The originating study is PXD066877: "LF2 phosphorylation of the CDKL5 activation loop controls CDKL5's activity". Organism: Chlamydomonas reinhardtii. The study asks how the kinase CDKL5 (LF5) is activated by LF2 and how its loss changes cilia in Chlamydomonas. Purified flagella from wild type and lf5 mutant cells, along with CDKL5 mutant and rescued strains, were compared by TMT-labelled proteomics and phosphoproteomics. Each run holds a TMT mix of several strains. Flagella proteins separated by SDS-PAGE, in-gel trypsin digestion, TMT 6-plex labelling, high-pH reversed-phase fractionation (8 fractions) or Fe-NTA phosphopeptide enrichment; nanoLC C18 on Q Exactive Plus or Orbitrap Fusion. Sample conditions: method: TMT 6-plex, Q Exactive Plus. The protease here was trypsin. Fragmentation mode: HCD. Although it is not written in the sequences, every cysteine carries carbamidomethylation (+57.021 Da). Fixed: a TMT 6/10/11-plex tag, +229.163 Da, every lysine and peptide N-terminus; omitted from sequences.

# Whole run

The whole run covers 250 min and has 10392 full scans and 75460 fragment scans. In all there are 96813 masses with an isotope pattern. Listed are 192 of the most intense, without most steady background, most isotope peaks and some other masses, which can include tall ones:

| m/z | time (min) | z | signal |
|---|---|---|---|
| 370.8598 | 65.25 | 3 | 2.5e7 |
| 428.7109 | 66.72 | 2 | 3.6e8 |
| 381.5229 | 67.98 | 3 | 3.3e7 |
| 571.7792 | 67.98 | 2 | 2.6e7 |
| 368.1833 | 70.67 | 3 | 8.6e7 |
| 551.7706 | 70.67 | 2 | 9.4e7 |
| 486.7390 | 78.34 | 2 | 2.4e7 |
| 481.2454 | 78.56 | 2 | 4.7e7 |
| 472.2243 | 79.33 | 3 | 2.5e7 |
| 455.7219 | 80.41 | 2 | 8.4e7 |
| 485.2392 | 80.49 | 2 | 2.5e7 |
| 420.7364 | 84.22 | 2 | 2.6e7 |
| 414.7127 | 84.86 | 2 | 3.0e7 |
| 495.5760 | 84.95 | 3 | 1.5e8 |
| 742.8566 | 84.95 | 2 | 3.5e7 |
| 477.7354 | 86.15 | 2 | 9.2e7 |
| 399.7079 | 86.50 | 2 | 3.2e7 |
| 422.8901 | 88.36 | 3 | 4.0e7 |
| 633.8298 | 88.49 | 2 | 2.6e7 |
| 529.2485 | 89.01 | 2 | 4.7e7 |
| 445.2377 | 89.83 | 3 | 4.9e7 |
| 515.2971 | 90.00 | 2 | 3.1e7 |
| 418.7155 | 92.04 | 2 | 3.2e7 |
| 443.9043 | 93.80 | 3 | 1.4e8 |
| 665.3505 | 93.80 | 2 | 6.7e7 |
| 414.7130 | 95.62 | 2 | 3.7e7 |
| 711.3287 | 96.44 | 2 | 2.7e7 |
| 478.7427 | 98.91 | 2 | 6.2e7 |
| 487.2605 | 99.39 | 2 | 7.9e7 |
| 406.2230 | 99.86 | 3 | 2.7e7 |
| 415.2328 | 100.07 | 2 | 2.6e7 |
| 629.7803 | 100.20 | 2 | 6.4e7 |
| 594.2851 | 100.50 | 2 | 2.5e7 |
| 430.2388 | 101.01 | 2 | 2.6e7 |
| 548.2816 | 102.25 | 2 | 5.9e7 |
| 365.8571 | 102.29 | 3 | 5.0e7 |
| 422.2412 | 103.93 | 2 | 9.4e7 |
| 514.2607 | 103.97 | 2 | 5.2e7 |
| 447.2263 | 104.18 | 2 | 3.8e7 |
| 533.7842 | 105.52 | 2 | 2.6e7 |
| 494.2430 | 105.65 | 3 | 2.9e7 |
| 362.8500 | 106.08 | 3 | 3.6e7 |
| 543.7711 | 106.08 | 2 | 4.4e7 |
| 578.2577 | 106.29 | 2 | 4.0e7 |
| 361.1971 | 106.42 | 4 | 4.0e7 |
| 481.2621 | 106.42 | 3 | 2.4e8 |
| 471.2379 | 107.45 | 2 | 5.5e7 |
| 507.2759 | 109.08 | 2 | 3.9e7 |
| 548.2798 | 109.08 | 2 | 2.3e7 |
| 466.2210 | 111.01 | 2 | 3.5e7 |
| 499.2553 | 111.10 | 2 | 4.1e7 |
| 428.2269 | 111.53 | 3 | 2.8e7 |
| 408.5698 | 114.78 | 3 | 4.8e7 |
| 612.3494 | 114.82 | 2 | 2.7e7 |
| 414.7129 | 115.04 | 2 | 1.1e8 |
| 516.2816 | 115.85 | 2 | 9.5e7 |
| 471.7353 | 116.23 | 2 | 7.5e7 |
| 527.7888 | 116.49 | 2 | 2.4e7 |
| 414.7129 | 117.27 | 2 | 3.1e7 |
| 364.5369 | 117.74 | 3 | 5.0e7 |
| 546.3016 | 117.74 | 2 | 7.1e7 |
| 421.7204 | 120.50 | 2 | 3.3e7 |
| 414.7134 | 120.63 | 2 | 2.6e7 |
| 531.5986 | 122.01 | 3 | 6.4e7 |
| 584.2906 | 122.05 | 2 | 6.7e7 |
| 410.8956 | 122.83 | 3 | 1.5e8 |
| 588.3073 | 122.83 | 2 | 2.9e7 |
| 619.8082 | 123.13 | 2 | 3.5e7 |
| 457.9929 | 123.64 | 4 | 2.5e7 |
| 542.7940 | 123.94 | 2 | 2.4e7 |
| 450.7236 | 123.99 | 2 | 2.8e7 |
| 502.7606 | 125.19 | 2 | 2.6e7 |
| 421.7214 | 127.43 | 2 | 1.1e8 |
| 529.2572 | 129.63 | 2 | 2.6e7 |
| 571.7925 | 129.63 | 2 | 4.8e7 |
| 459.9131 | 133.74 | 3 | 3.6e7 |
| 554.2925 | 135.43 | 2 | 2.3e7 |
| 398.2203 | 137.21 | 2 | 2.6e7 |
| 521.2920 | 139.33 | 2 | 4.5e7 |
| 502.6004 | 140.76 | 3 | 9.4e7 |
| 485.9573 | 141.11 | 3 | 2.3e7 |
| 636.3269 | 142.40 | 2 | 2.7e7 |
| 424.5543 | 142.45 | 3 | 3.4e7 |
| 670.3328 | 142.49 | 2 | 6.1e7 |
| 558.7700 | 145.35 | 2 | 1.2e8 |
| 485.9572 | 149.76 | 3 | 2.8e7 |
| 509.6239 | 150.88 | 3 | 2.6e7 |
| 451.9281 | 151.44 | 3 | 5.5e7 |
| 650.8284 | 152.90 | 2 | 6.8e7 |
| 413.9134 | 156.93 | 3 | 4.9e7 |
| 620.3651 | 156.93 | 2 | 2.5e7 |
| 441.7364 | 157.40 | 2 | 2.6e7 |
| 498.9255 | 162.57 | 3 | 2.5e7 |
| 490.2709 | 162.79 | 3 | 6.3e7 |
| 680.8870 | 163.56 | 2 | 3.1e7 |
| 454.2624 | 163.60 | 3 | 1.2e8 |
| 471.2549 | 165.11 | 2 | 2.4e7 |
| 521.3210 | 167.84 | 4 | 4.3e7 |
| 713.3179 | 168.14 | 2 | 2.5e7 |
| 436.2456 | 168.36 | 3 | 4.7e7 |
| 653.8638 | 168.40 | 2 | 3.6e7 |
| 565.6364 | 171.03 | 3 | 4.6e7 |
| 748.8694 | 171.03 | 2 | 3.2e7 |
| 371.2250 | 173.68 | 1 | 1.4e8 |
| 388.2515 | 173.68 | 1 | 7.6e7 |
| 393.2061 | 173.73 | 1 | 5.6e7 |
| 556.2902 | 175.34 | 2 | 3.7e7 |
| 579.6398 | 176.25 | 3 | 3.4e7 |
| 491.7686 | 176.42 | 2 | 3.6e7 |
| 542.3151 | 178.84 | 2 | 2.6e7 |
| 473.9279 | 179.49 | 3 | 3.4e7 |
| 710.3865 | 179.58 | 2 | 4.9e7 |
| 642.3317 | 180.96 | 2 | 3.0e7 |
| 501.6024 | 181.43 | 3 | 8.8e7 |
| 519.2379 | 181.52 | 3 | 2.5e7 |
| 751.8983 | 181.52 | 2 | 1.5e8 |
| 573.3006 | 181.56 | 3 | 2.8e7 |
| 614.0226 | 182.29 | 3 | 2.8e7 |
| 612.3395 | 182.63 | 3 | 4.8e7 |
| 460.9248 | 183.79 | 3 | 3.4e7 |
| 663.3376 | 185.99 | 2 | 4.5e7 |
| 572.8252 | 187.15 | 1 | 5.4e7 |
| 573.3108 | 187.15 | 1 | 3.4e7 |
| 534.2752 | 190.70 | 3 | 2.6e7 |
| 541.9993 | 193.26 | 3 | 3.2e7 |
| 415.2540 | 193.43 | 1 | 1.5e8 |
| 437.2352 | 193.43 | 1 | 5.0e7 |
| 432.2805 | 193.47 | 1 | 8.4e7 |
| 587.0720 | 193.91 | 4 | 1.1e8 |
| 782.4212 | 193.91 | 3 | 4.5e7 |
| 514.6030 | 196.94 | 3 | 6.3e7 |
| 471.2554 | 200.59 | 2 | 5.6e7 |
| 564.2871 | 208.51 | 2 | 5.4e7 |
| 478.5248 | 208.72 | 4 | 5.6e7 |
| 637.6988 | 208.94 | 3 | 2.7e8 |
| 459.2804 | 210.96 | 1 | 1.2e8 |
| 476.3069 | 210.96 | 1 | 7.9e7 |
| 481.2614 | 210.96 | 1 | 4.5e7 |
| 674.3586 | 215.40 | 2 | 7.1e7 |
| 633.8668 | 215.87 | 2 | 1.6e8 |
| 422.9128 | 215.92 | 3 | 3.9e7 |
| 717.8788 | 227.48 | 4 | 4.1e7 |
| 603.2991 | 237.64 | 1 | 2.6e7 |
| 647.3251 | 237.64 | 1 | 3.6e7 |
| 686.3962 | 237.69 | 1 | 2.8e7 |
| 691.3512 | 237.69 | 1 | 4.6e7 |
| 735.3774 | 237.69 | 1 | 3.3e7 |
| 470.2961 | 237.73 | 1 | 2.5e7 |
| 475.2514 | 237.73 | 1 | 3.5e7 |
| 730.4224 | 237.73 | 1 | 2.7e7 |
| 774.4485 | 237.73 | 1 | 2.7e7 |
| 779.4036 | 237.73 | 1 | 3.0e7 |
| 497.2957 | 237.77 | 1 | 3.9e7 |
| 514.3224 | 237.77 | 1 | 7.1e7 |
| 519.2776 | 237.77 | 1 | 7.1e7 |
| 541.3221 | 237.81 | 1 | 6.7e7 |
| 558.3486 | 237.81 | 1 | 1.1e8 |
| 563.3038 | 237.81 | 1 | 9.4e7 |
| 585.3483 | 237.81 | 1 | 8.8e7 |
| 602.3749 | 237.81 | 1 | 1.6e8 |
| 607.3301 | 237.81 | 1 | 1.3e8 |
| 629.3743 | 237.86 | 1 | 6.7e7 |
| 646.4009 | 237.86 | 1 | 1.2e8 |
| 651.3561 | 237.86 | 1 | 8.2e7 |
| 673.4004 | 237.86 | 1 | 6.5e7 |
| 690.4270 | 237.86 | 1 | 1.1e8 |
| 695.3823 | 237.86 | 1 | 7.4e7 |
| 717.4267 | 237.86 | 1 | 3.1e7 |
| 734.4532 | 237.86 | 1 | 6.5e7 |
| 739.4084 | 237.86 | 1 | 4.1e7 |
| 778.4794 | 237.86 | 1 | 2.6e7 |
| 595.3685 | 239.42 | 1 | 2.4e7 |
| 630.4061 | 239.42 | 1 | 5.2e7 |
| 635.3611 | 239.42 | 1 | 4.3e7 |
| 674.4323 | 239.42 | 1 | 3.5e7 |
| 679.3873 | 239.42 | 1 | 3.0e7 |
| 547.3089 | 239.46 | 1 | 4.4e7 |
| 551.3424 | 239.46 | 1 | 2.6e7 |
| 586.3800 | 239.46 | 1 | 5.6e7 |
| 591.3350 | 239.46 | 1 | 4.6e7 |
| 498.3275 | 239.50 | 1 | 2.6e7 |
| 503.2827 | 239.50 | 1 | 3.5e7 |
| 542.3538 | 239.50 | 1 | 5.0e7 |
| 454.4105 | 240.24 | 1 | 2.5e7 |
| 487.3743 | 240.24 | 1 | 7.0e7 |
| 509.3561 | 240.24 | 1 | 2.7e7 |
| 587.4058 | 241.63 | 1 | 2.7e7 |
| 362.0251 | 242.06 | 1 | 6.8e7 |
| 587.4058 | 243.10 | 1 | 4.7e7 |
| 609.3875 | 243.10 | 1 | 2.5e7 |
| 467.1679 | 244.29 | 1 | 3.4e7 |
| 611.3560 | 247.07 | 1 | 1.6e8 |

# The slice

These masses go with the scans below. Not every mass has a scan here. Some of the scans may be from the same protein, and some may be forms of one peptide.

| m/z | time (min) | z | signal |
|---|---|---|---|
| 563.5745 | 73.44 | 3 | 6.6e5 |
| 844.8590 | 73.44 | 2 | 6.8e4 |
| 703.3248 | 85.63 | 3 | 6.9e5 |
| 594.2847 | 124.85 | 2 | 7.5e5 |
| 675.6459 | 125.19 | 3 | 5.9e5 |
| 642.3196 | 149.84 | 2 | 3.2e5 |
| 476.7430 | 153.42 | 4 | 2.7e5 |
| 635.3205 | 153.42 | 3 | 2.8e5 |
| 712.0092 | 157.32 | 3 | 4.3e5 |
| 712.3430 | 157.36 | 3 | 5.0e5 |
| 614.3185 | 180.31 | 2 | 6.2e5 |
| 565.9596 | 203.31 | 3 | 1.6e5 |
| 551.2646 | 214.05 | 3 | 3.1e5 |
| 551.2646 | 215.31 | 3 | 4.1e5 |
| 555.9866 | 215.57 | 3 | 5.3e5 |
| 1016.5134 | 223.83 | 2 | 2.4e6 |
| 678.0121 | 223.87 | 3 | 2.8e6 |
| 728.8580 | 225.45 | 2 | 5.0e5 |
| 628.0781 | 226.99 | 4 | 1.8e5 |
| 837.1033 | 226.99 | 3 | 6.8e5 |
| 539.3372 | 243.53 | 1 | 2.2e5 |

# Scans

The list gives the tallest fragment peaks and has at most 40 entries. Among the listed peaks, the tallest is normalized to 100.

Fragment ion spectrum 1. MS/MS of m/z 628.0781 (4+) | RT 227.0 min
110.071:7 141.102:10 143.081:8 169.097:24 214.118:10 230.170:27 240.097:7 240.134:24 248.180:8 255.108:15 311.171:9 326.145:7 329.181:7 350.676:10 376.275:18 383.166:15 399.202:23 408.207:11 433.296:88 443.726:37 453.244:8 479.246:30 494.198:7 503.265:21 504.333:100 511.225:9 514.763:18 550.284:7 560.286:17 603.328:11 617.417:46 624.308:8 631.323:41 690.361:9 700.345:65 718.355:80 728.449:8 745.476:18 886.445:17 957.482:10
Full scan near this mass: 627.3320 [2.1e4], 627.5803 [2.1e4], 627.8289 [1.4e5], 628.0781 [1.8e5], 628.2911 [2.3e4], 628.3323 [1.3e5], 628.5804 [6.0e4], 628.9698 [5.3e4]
Annotation:
ion	m/z
y3	504.333
y2	433.296
b6	718.355
b6-H2O	700.345
y4	617.417
b5	631.323
whole tag	230.170
int PA	169.097
int PAA	240.134
b3	503.265
y1	376.275
y5	745.476
b8	886.445
b4	560.286
precursor-H3PO4++++	603.328
int PA-CO	141.102
b9	957.482
int AAA	214.118
a6	690.361
int PAAA	311.171
int AA	143.081
int PAAAAA	453.244
y5-NH3	728.449
Matches:
* SADGASPAAAAAIGS(+79.97)QQQLAGK with an M+1 precursor (98%)
Protein: Ion transport domain-containing protein (CHLRE_03g175050v5, A0A2K3DXC0)

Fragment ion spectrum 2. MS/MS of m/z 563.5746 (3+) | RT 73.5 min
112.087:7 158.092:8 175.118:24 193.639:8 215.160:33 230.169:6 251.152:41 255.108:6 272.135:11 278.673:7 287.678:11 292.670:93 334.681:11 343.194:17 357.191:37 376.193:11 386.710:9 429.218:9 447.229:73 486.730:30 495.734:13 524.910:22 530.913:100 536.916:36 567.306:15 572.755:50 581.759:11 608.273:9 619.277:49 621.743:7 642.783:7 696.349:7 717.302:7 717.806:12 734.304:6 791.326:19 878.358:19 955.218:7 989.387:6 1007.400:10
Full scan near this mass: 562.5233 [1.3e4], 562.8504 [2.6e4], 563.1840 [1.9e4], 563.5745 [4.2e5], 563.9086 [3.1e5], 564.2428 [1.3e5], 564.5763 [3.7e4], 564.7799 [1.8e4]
Annotation:
ion	m/z
precursor-H3PO4+++	530.913
b3-H3PO4++	292.670
y4	447.229
b9-H3PO4++	572.755
y6	619.277
b2++	251.152
b4-H3PO4++	357.191
b7-H3PO4++	486.730
y1	175.118
y9	878.358
y8	791.326
y3	376.193
y2-NH3	272.135
y10	1007.400
y4-H2O	429.218
b10-H3PO4++	608.273
y1-NH3	158.092
b1++	193.639
b9++	621.743
Imm-R-NH3	112.087
whole tag	230.169
y7	734.304
y10-H2O	989.387
Matches:
* RDT(+79.97)ESGDGDASNR (99%)
Protein: Ion transport domain-containing protein (CHLRE_03g175050v5, A0A2K3DXC0)

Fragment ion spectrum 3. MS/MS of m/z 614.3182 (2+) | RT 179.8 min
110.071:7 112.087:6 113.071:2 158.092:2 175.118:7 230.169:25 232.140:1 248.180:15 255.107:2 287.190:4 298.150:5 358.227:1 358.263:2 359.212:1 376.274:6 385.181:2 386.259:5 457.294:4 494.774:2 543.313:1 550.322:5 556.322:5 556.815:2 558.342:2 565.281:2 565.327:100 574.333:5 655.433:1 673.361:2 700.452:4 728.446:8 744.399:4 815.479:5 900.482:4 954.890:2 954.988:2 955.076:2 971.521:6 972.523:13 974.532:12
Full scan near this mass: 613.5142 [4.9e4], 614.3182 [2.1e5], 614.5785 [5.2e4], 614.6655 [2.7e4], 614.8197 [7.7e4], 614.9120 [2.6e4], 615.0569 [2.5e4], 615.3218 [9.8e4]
Annotation:
ion	m/z
precursor-H3PO4++	565.327
whole tag	230.169
b6	728.446
y1	175.118
Imm-R-NH3	112.087
b2	386.259
b7	815.479
b3	457.294
y8-H3PO4	744.399
b1	287.190
a6	700.452
b4	558.342
a2	358.263
y1-NH3	158.092
y7-H3PO4	673.361
Matches:
* GVATGLSAS(+79.97)R (65%)
* GVATGLS(+79.97)ASR (35%)
Localization is not certain.
Protein: PAS domain-containing protein (CHLRE_10g427850v5, A0A2K3D9L6)

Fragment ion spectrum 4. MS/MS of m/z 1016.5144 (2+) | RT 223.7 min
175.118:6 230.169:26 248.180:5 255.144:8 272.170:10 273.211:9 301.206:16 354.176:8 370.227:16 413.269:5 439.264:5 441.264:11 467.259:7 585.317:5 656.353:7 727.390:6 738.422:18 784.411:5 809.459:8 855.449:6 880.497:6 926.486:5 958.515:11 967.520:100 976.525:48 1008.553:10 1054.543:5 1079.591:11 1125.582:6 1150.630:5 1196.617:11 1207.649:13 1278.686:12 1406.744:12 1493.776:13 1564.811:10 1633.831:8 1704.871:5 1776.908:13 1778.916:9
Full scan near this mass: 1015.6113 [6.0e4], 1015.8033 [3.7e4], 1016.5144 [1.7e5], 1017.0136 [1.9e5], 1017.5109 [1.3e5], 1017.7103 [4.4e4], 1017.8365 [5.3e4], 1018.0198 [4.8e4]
Annotation:
ion	m/z
precursor-H3PO4++	967.520
whole tag	230.169
y8	738.422
b2-H3PO4	370.227
b1	301.206
y15	1207.649
y19	1493.776
y16	1278.686
y18	1406.744
y13	1079.591
b14-H3PO4	1196.617
b3-H3PO4	441.264
y20	1564.811
y2	272.170
y12	1008.553
a1	273.211
y21-H3PO4	1633.831
int PGGAA	354.176
y9	809.459
y2-NH3	255.144
int PGGAAL	467.259
b6-H3PO4	656.353
b13-H3PO4	1125.582
b7-H3PO4	727.390
b9-H3PO4	855.449
y1	175.118
y10	880.497
y14	1150.630
b10-H3PO4	926.486
b8-H3PO4	784.411
y4-NH3	439.264
b5-H3PO4	585.317
b12-H3PO4	1054.543
Matches:
* AS(+79.97)ASGAAGAAGAAAPGGAALPR (99%)
Protein: Uncharacterized protein (CHLRE_11g482001v5, A0A2K3D8S7)

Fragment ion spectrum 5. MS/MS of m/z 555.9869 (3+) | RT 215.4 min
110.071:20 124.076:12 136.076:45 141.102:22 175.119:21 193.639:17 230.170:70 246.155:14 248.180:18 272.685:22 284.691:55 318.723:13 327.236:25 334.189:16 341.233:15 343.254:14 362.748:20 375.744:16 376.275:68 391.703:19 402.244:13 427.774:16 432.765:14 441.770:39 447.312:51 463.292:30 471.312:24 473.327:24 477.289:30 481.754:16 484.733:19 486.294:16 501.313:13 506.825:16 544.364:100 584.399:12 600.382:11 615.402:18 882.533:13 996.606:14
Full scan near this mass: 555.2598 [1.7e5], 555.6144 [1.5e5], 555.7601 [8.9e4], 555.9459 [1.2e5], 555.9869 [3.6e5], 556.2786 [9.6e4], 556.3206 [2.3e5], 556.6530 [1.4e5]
Annotation:
ion	m/z
y3	544.364
whole tag	230.170
y1	376.275
b3-H3PO4++	284.691
y2	447.312
b6-H3PO4++	441.770
b7-H3PO4++	477.289
y3++	272.685
y4	615.402
b1++	193.639
b6-H2O++	481.754
b4-H3PO4++	341.233
b6-H3PO4	882.533
Matches:
* RLS(+79.97)ISNAAPAK (99%)
Protein: F5/8 type C domain-containing protein (CHLRE_17g700700v5, A0A2K3CNX6)

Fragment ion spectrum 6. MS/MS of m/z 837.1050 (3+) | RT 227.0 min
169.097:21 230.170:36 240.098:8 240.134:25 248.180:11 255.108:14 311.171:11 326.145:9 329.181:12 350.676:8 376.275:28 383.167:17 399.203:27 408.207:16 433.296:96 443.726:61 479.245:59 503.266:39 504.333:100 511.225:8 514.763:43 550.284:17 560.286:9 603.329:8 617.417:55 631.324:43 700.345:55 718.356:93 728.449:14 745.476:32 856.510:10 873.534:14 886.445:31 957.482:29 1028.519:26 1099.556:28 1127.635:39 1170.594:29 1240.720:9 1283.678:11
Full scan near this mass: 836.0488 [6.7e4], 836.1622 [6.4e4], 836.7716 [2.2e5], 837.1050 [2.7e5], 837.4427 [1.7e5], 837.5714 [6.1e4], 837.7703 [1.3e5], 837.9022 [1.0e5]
Annotation:
ion	m/z
y3	504.333
y2	433.296
b6	718.356
b6-H2O	700.345
y4	617.417
b5	631.324
y9-H3PO4	1127.635
b3	503.266
whole tag	230.170
y5	745.476
b8	886.445
b12	1170.594
b9	957.482
y1	376.275
b11	1099.556
b10	1028.519
int PAA	240.134
int PA	169.097
y6	873.534
y5-NH3	728.449
int PAAA	311.171
b13	1283.678
y6-NH3	856.510
b4	560.286
y10-H3PO4	1240.720
a5	603.329
Matches:
* SADGASPAAAAAIGS(+79.97)QQQLAGK with an M+1 precursor (99%)
Protein: Ion transport domain-containing protein (CHLRE_03g175050v5, A0A2K3DXC0)

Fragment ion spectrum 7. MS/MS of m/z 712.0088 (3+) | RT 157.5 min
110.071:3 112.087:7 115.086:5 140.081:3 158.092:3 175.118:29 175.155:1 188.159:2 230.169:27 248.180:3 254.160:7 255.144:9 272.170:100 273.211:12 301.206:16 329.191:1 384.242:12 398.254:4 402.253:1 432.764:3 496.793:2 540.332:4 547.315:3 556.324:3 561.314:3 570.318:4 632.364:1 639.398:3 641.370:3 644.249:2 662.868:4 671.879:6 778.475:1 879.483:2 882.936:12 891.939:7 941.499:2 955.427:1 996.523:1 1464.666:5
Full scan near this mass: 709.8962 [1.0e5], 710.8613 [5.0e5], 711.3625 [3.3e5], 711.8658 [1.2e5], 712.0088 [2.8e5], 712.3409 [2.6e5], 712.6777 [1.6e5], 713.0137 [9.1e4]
Annotation:
ion	m/z
y2	272.170
y1	175.118
whole tag	230.169
b1	301.206
a1	273.211
b16-H3PO4++	882.936
y2-NH3	255.144
Imm-R-NH3	112.087
y2-H2O	254.160
b4	540.332
b2	398.254
b7-H3PO4++	432.764
y1-NH3	158.092
b9-H3PO4++	561.314
b5	639.398
b8-H3PO4++	496.793
b6-NH3	778.475
Matches:
* APAAVRS(+79.97)QEPSESGADPR (90%)
Protein: Ion transport domain-containing protein (CHLRE_03g175050v5, A0A2K3DXC0)

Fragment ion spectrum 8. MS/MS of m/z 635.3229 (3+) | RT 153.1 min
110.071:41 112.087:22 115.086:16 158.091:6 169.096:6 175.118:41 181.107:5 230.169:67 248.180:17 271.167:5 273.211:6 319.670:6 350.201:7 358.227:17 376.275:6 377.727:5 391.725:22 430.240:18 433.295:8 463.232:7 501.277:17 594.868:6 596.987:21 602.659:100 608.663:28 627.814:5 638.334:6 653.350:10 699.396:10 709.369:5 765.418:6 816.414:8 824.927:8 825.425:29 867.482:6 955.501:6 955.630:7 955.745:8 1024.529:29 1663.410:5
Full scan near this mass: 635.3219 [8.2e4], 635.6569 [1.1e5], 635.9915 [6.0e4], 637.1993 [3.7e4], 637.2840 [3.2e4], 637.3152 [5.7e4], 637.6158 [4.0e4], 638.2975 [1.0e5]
Annotation:
ion	m/z
precursor-H3PO4+++	602.659
whole tag	230.169
Imm-H	110.071
y1	175.118
y10	1024.529
b6-H3PO4++	391.725
Imm-R-NH3	112.087
y4	430.240
y5	501.277
b1	358.227
b11-H3PO4++	653.350
y6	638.334
int PA	169.096
y6++	319.670
y1-NH3	158.091
y7	709.369
Matches:
* QAS(+79.97)AGRPAFAHAPSAR (90%)
Protein: PAS domain-containing protein (CHLRE_10g427850v5, A0A2K3D9L6)

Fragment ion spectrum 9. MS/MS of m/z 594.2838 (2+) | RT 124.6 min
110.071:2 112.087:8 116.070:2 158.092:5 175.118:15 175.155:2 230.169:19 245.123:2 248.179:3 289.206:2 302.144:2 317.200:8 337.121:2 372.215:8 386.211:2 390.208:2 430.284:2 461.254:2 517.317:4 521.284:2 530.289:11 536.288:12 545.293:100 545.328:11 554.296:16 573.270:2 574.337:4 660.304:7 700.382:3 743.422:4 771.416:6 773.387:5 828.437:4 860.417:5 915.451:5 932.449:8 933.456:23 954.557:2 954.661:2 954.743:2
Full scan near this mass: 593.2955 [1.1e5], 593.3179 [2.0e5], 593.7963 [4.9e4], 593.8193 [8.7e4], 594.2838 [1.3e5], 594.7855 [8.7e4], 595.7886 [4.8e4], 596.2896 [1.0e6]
Annotation:
ion	m/z
precursor-H3PO4++	545.293
whole tag	230.169
y1	175.118
Imm-R-NH3	112.087
b1	317.200
y8-H3PO4	660.304
b7-H3PO4	771.416
y9-H3PO4	773.387
y1-NH3	158.092
b3	517.317
b8-H3PO4	828.437
b4	574.337
b6-H3PO4	700.382
y3-NH3	302.144
y4	390.208
y2-NH3	245.123
b2	430.284
y7-H3PO4	573.270
a1	289.206
Matches:
* SLSGGS(+79.97)AGSR (99%)
Protein: Ion transport domain-containing protein (CHLRE_03g175050v5, A0A2K3DXC0)

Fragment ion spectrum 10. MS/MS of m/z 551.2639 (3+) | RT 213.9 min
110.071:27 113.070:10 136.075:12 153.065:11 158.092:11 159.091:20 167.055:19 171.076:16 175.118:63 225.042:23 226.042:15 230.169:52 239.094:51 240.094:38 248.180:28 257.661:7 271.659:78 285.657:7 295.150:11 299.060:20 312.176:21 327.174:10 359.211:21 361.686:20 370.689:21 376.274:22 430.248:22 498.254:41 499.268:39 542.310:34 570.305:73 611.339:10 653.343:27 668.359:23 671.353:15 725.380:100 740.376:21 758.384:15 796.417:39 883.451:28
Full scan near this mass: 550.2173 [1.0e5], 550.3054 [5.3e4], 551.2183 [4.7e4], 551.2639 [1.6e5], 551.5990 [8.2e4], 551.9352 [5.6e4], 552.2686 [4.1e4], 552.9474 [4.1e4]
Annotation:
ion	m/z
y6	725.380
b4-H3PO4	570.305
y1	175.118
whole tag	230.169
y3	498.254
y7	796.417
b3-H3PO4	499.268
y8	883.451
Imm-H	110.071
y5	668.359
b2	430.248
b1	359.211
y2	312.176
Imm-W	159.091
b5-H3PO4	671.353
b6-H3PO4	758.384
y1-NH3	158.092
y2-NH3	295.150
y4	611.339
Matches:
* EAS(+79.97)ATSAGGLWHR (95%)
Protein: PAS domain-containing protein (CHLRE_10g427850v5, A0A2K3D9L6)

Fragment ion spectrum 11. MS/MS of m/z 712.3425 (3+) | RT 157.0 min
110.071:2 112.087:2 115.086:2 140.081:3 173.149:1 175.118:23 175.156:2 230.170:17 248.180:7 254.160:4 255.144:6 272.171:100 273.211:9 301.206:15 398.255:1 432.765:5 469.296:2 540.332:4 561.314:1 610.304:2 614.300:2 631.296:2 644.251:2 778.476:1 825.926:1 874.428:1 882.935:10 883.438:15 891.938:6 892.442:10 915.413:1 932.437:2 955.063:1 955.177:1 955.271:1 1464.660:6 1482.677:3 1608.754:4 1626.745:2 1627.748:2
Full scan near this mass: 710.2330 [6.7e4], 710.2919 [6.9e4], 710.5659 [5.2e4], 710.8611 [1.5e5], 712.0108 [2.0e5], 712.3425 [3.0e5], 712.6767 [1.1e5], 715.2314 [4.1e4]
Annotation:
ion	m/z
y2	272.171
y1	175.118
whole tag	230.170
b1	301.206
b16-H3PO4++ isotope	883.438
b16-H3PO4++	882.935
a1	273.211
y2-NH3	255.144
b7-H3PO4++	432.765
b4	540.332
y2-H2O	254.160
b3	469.296
b9++	610.304
Imm-R-NH3	112.087
b9-H3PO4++	561.314
b2	398.255
b6-NH3	778.476
y9	915.413
Matches:
* APAAVRS(+79.97)QEPSESGADPR with an M+1 precursor (90%)
Protein: Ion transport domain-containing protein (CHLRE_03g175050v5, A0A2K3DXC0)

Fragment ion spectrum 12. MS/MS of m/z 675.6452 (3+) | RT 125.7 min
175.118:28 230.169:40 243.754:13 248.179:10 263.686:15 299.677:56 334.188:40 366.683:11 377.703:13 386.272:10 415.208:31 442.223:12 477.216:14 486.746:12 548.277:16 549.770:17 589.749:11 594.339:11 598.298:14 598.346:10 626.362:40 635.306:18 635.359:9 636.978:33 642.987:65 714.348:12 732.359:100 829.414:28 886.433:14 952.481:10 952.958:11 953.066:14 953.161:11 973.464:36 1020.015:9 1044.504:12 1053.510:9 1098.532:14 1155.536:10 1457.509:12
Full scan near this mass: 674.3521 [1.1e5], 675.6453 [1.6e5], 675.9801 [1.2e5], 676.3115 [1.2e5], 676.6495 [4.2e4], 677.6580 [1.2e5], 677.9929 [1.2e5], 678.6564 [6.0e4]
Annotation:
ion	m/z
y8	732.359
precursor-H3PO4+++	642.987
b3++	299.677
whole tag	230.169
b4-H3PO4++	334.188
y11	973.464
y9++	415.208
y9	829.414
y1	175.118
y7	635.306
b9-H3PO4++	549.770
y6	548.277
b10-H3PO4++	598.298
b9-H3PO4	1098.532
y10	886.433
b5-H3PO4++	377.703
b6-H3PO4++	442.223
y12	1044.504
y8-H2O	714.348
b9-H2O++	589.749
y8++	366.683
b3	598.346
b1	386.272
y13-H2O	1155.536
Matches:
* RPDS(+79.97)SEASGPPSGSASAR (90%)
* RPDSS(+79.97)EASGPPSGSASAR (10%)
Localization is not certain.
Protein: Uncharacterized protein (CHLRE_12g509700v5, A8IKI6)

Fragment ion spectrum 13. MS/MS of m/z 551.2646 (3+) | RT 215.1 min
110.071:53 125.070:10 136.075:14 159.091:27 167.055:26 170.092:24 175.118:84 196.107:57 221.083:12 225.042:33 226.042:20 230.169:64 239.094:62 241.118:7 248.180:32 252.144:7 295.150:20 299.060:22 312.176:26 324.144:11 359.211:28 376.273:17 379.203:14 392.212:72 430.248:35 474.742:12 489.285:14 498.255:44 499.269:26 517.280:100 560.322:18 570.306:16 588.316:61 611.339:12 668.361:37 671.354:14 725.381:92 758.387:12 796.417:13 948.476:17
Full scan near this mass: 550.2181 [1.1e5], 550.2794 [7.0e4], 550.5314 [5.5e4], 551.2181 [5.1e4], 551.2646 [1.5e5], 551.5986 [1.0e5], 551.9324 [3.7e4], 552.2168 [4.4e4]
The same precursor as scan 10. A modification may sit on another residue here, which would move the fragments between the two sites. The peaks in common include scan 10's b2, y1, y2, y3, y4, y5, y6 and y7.
Annotation:
ion	m/z
b3	517.280
y6	725.381
y1	175.118
whole tag	230.169
b4	588.316
Imm-H	110.071
y3	498.255
y5	668.361
b2	430.248
b1	359.211
Imm-W	159.091
b3-H2O	499.269
y2	312.176
y2-NH3	295.150
a4	560.322
b4-H2O	570.306
a3	489.285
b5-H2O	671.354
y7	796.417
b6-H3PO4	758.387
y4	611.339
int WH	324.144
y3-NH3++	241.118
Matches:
* EASATS(+79.97)AGGLWHR (85%)
* EASAT(+79.97)SAGGLWHR (15%)
Localization is not certain.
Protein: PAS domain-containing protein (CHLRE_10g427850v5, A0A2K3D9L6)

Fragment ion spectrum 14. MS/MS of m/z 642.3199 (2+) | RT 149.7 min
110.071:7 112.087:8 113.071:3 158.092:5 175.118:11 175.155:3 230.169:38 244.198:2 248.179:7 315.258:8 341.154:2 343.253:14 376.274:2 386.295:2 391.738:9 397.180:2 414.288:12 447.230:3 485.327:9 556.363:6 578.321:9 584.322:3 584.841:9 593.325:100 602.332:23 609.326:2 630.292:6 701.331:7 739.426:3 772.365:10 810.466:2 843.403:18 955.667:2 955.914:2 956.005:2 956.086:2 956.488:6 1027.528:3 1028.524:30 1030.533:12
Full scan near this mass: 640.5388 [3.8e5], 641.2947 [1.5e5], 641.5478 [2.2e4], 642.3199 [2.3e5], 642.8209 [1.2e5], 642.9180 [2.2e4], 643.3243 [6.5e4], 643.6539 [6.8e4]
Annotation:
ion	m/z
precursor-H3PO4++	593.325
whole tag	230.169
y11-H3PO4	843.403
b1	343.253
b2	414.288
y1	175.118
y10-H3PO4	772.365
b3	485.327
Imm-R-NH3	112.087
a1	315.258
y9-H3PO4	701.331
b4	556.363
y8-H3PO4	630.292
y1-NH3	158.092
y5	447.230
b7-H3PO4	739.426
a2	386.295
b8-H3PO4	810.466
Matches:
* LAAAGGS(+79.97)AGGSR (98%)
Protein: F5/8 type C domain-containing protein (CHLRE_17g700700v5, A0A2K3CNX6)

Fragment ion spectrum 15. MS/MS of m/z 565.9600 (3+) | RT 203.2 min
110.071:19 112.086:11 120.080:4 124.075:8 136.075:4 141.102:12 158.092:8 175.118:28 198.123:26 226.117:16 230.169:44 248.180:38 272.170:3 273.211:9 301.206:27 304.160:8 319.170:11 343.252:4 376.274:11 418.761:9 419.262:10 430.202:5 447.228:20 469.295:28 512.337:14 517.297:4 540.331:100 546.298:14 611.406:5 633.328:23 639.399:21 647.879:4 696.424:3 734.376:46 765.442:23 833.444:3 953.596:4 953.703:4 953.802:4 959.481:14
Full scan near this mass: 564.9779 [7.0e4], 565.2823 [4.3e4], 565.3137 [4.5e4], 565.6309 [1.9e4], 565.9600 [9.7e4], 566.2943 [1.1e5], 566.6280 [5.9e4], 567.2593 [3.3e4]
Annotation:
ion	m/z
b4	540.331
y7	734.376
whole tag	230.169
b3	469.295
y1	175.118
b1	301.206
b7-H3PO4	765.442
y6	633.328
b5	639.399
y4	447.228
y10-H3PO4	959.481
y5	546.298
a4	512.337
y3	319.170
Imm-R-NH3	112.086
a1	273.211
y1-NH3	158.092
a5	611.406
y4-NH3	430.202
y8	833.444
b6	696.424
Matches:
* APAAVGS(+79.97)VTSVQGSR (99%)
Protein: PAS domain-containing protein (CHLRE_10g427850v5, A0A2K3D9L6)

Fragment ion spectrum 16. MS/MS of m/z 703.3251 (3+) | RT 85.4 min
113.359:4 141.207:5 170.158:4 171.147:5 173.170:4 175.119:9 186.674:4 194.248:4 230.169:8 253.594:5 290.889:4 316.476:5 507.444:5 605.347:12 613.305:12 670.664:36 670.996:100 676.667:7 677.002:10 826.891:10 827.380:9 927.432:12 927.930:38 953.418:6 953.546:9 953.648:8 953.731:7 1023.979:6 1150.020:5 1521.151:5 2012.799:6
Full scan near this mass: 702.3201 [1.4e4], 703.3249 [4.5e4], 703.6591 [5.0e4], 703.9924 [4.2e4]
Annotation: no ion series assigned
Matches: not identified

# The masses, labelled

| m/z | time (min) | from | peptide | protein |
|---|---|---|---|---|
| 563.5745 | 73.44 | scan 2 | RDT(+79.97)ESGDGDASNR | Ion transport domain-containing protein (A0A2K3DXC0) |
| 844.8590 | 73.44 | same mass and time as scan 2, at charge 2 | RDT(+79.97)ESGDGDASNR | Ion transport domain-containing protein (A0A2K3DXC0) |
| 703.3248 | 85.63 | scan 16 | unassigned | - |
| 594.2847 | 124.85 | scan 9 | SLSGGS(+79.97)AGSR | Ion transport domain-containing protein (A0A2K3DXC0) |
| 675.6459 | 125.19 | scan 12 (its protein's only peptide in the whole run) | RPDS(+79.97)SEASGPPSGSASAR (site uncertain) | Uncharacterized protein (A8IKI6) (rests on one peptide) |
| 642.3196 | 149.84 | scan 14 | LAAAGGS(+79.97)AGGSR | F5/8 type C domain-containing protein (A0A2K3CNX6) |
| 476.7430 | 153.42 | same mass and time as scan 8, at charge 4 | QAS(+79.97)AGRPAFAHAPSAR | PAS domain-containing protein (A0A2K3D9L6) |
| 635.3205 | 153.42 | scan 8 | QAS(+79.97)AGRPAFAHAPSAR | PAS domain-containing protein (A0A2K3D9L6) |
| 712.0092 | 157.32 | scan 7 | APAAVRS(+79.97)QEPSESGADPR | Ion transport domain-containing protein (A0A2K3DXC0) |
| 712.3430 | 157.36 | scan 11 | APAAVRS(+79.97)QEPSESGADPR with an M+1 precursor | Ion transport domain-containing protein (A0A2K3DXC0) |
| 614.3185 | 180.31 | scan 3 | GVATGLSAS(+79.97)R (site uncertain) | PAS domain-containing protein (A0A2K3D9L6) |
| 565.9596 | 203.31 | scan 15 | APAAVGS(+79.97)VTSVQGSR | PAS domain-containing protein (A0A2K3D9L6) |
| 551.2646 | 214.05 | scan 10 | EAS(+79.97)ATSAGGLWHR | PAS domain-containing protein (A0A2K3D9L6) |
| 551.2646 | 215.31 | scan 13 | EASATS(+79.97)AGGLWHR (site uncertain) | PAS domain-containing protein (A0A2K3D9L6) |
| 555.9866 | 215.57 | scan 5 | RLS(+79.97)ISNAAPAK | F5/8 type C domain-containing protein (A0A2K3CNX6) |
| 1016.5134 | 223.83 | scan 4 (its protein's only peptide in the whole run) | AS(+79.97)ASGAAGAAGAAAPGGAALPR | Uncharacterized protein (A0A2K3D8S7) (rests on one peptide) |
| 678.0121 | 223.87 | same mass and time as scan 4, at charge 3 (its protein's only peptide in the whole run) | AS(+79.97)ASGAAGAAGAAAPGGAALPR | Uncharacterized protein (A0A2K3D8S7) (rests on one peptide) |
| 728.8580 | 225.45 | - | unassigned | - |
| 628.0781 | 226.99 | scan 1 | SADGASPAAAAAIGS(+79.97)QQQLAGK with an M+1 precursor | Ion transport domain-containing protein (A0A2K3DXC0) |
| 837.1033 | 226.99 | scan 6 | SADGASPAAAAAIGS(+79.97)QQQLAGK with an M+1 precursor | Ion transport domain-containing protein (A0A2K3DXC0) |
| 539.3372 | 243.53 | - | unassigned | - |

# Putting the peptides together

- Scans 1, 2, 6, 7, 9 and 11: 4 peptides of Ion transport domain-containing protein (CHLRE_03g175050v5, A0A2K3DXC0). These scans cover residues 236-248, 286-307, 314-331 and 556-565 of its 1304 residues.
- Scans 3, 8, 10, 13 and 15: 4 peptides of PAS domain-containing protein (CHLRE_10g427850v5, A0A2K3D9L6). These scans cover residues 1638-1652, 1998-2013, 2107-2116 and 2989-3001 of its 3429 residues.
- Scans 5 and 14: 2 peptides of F5/8 type C domain-containing protein (CHLRE_17g700700v5, A0A2K3CNX6). These scans cover residues 2302-2324 of its 3684 residues.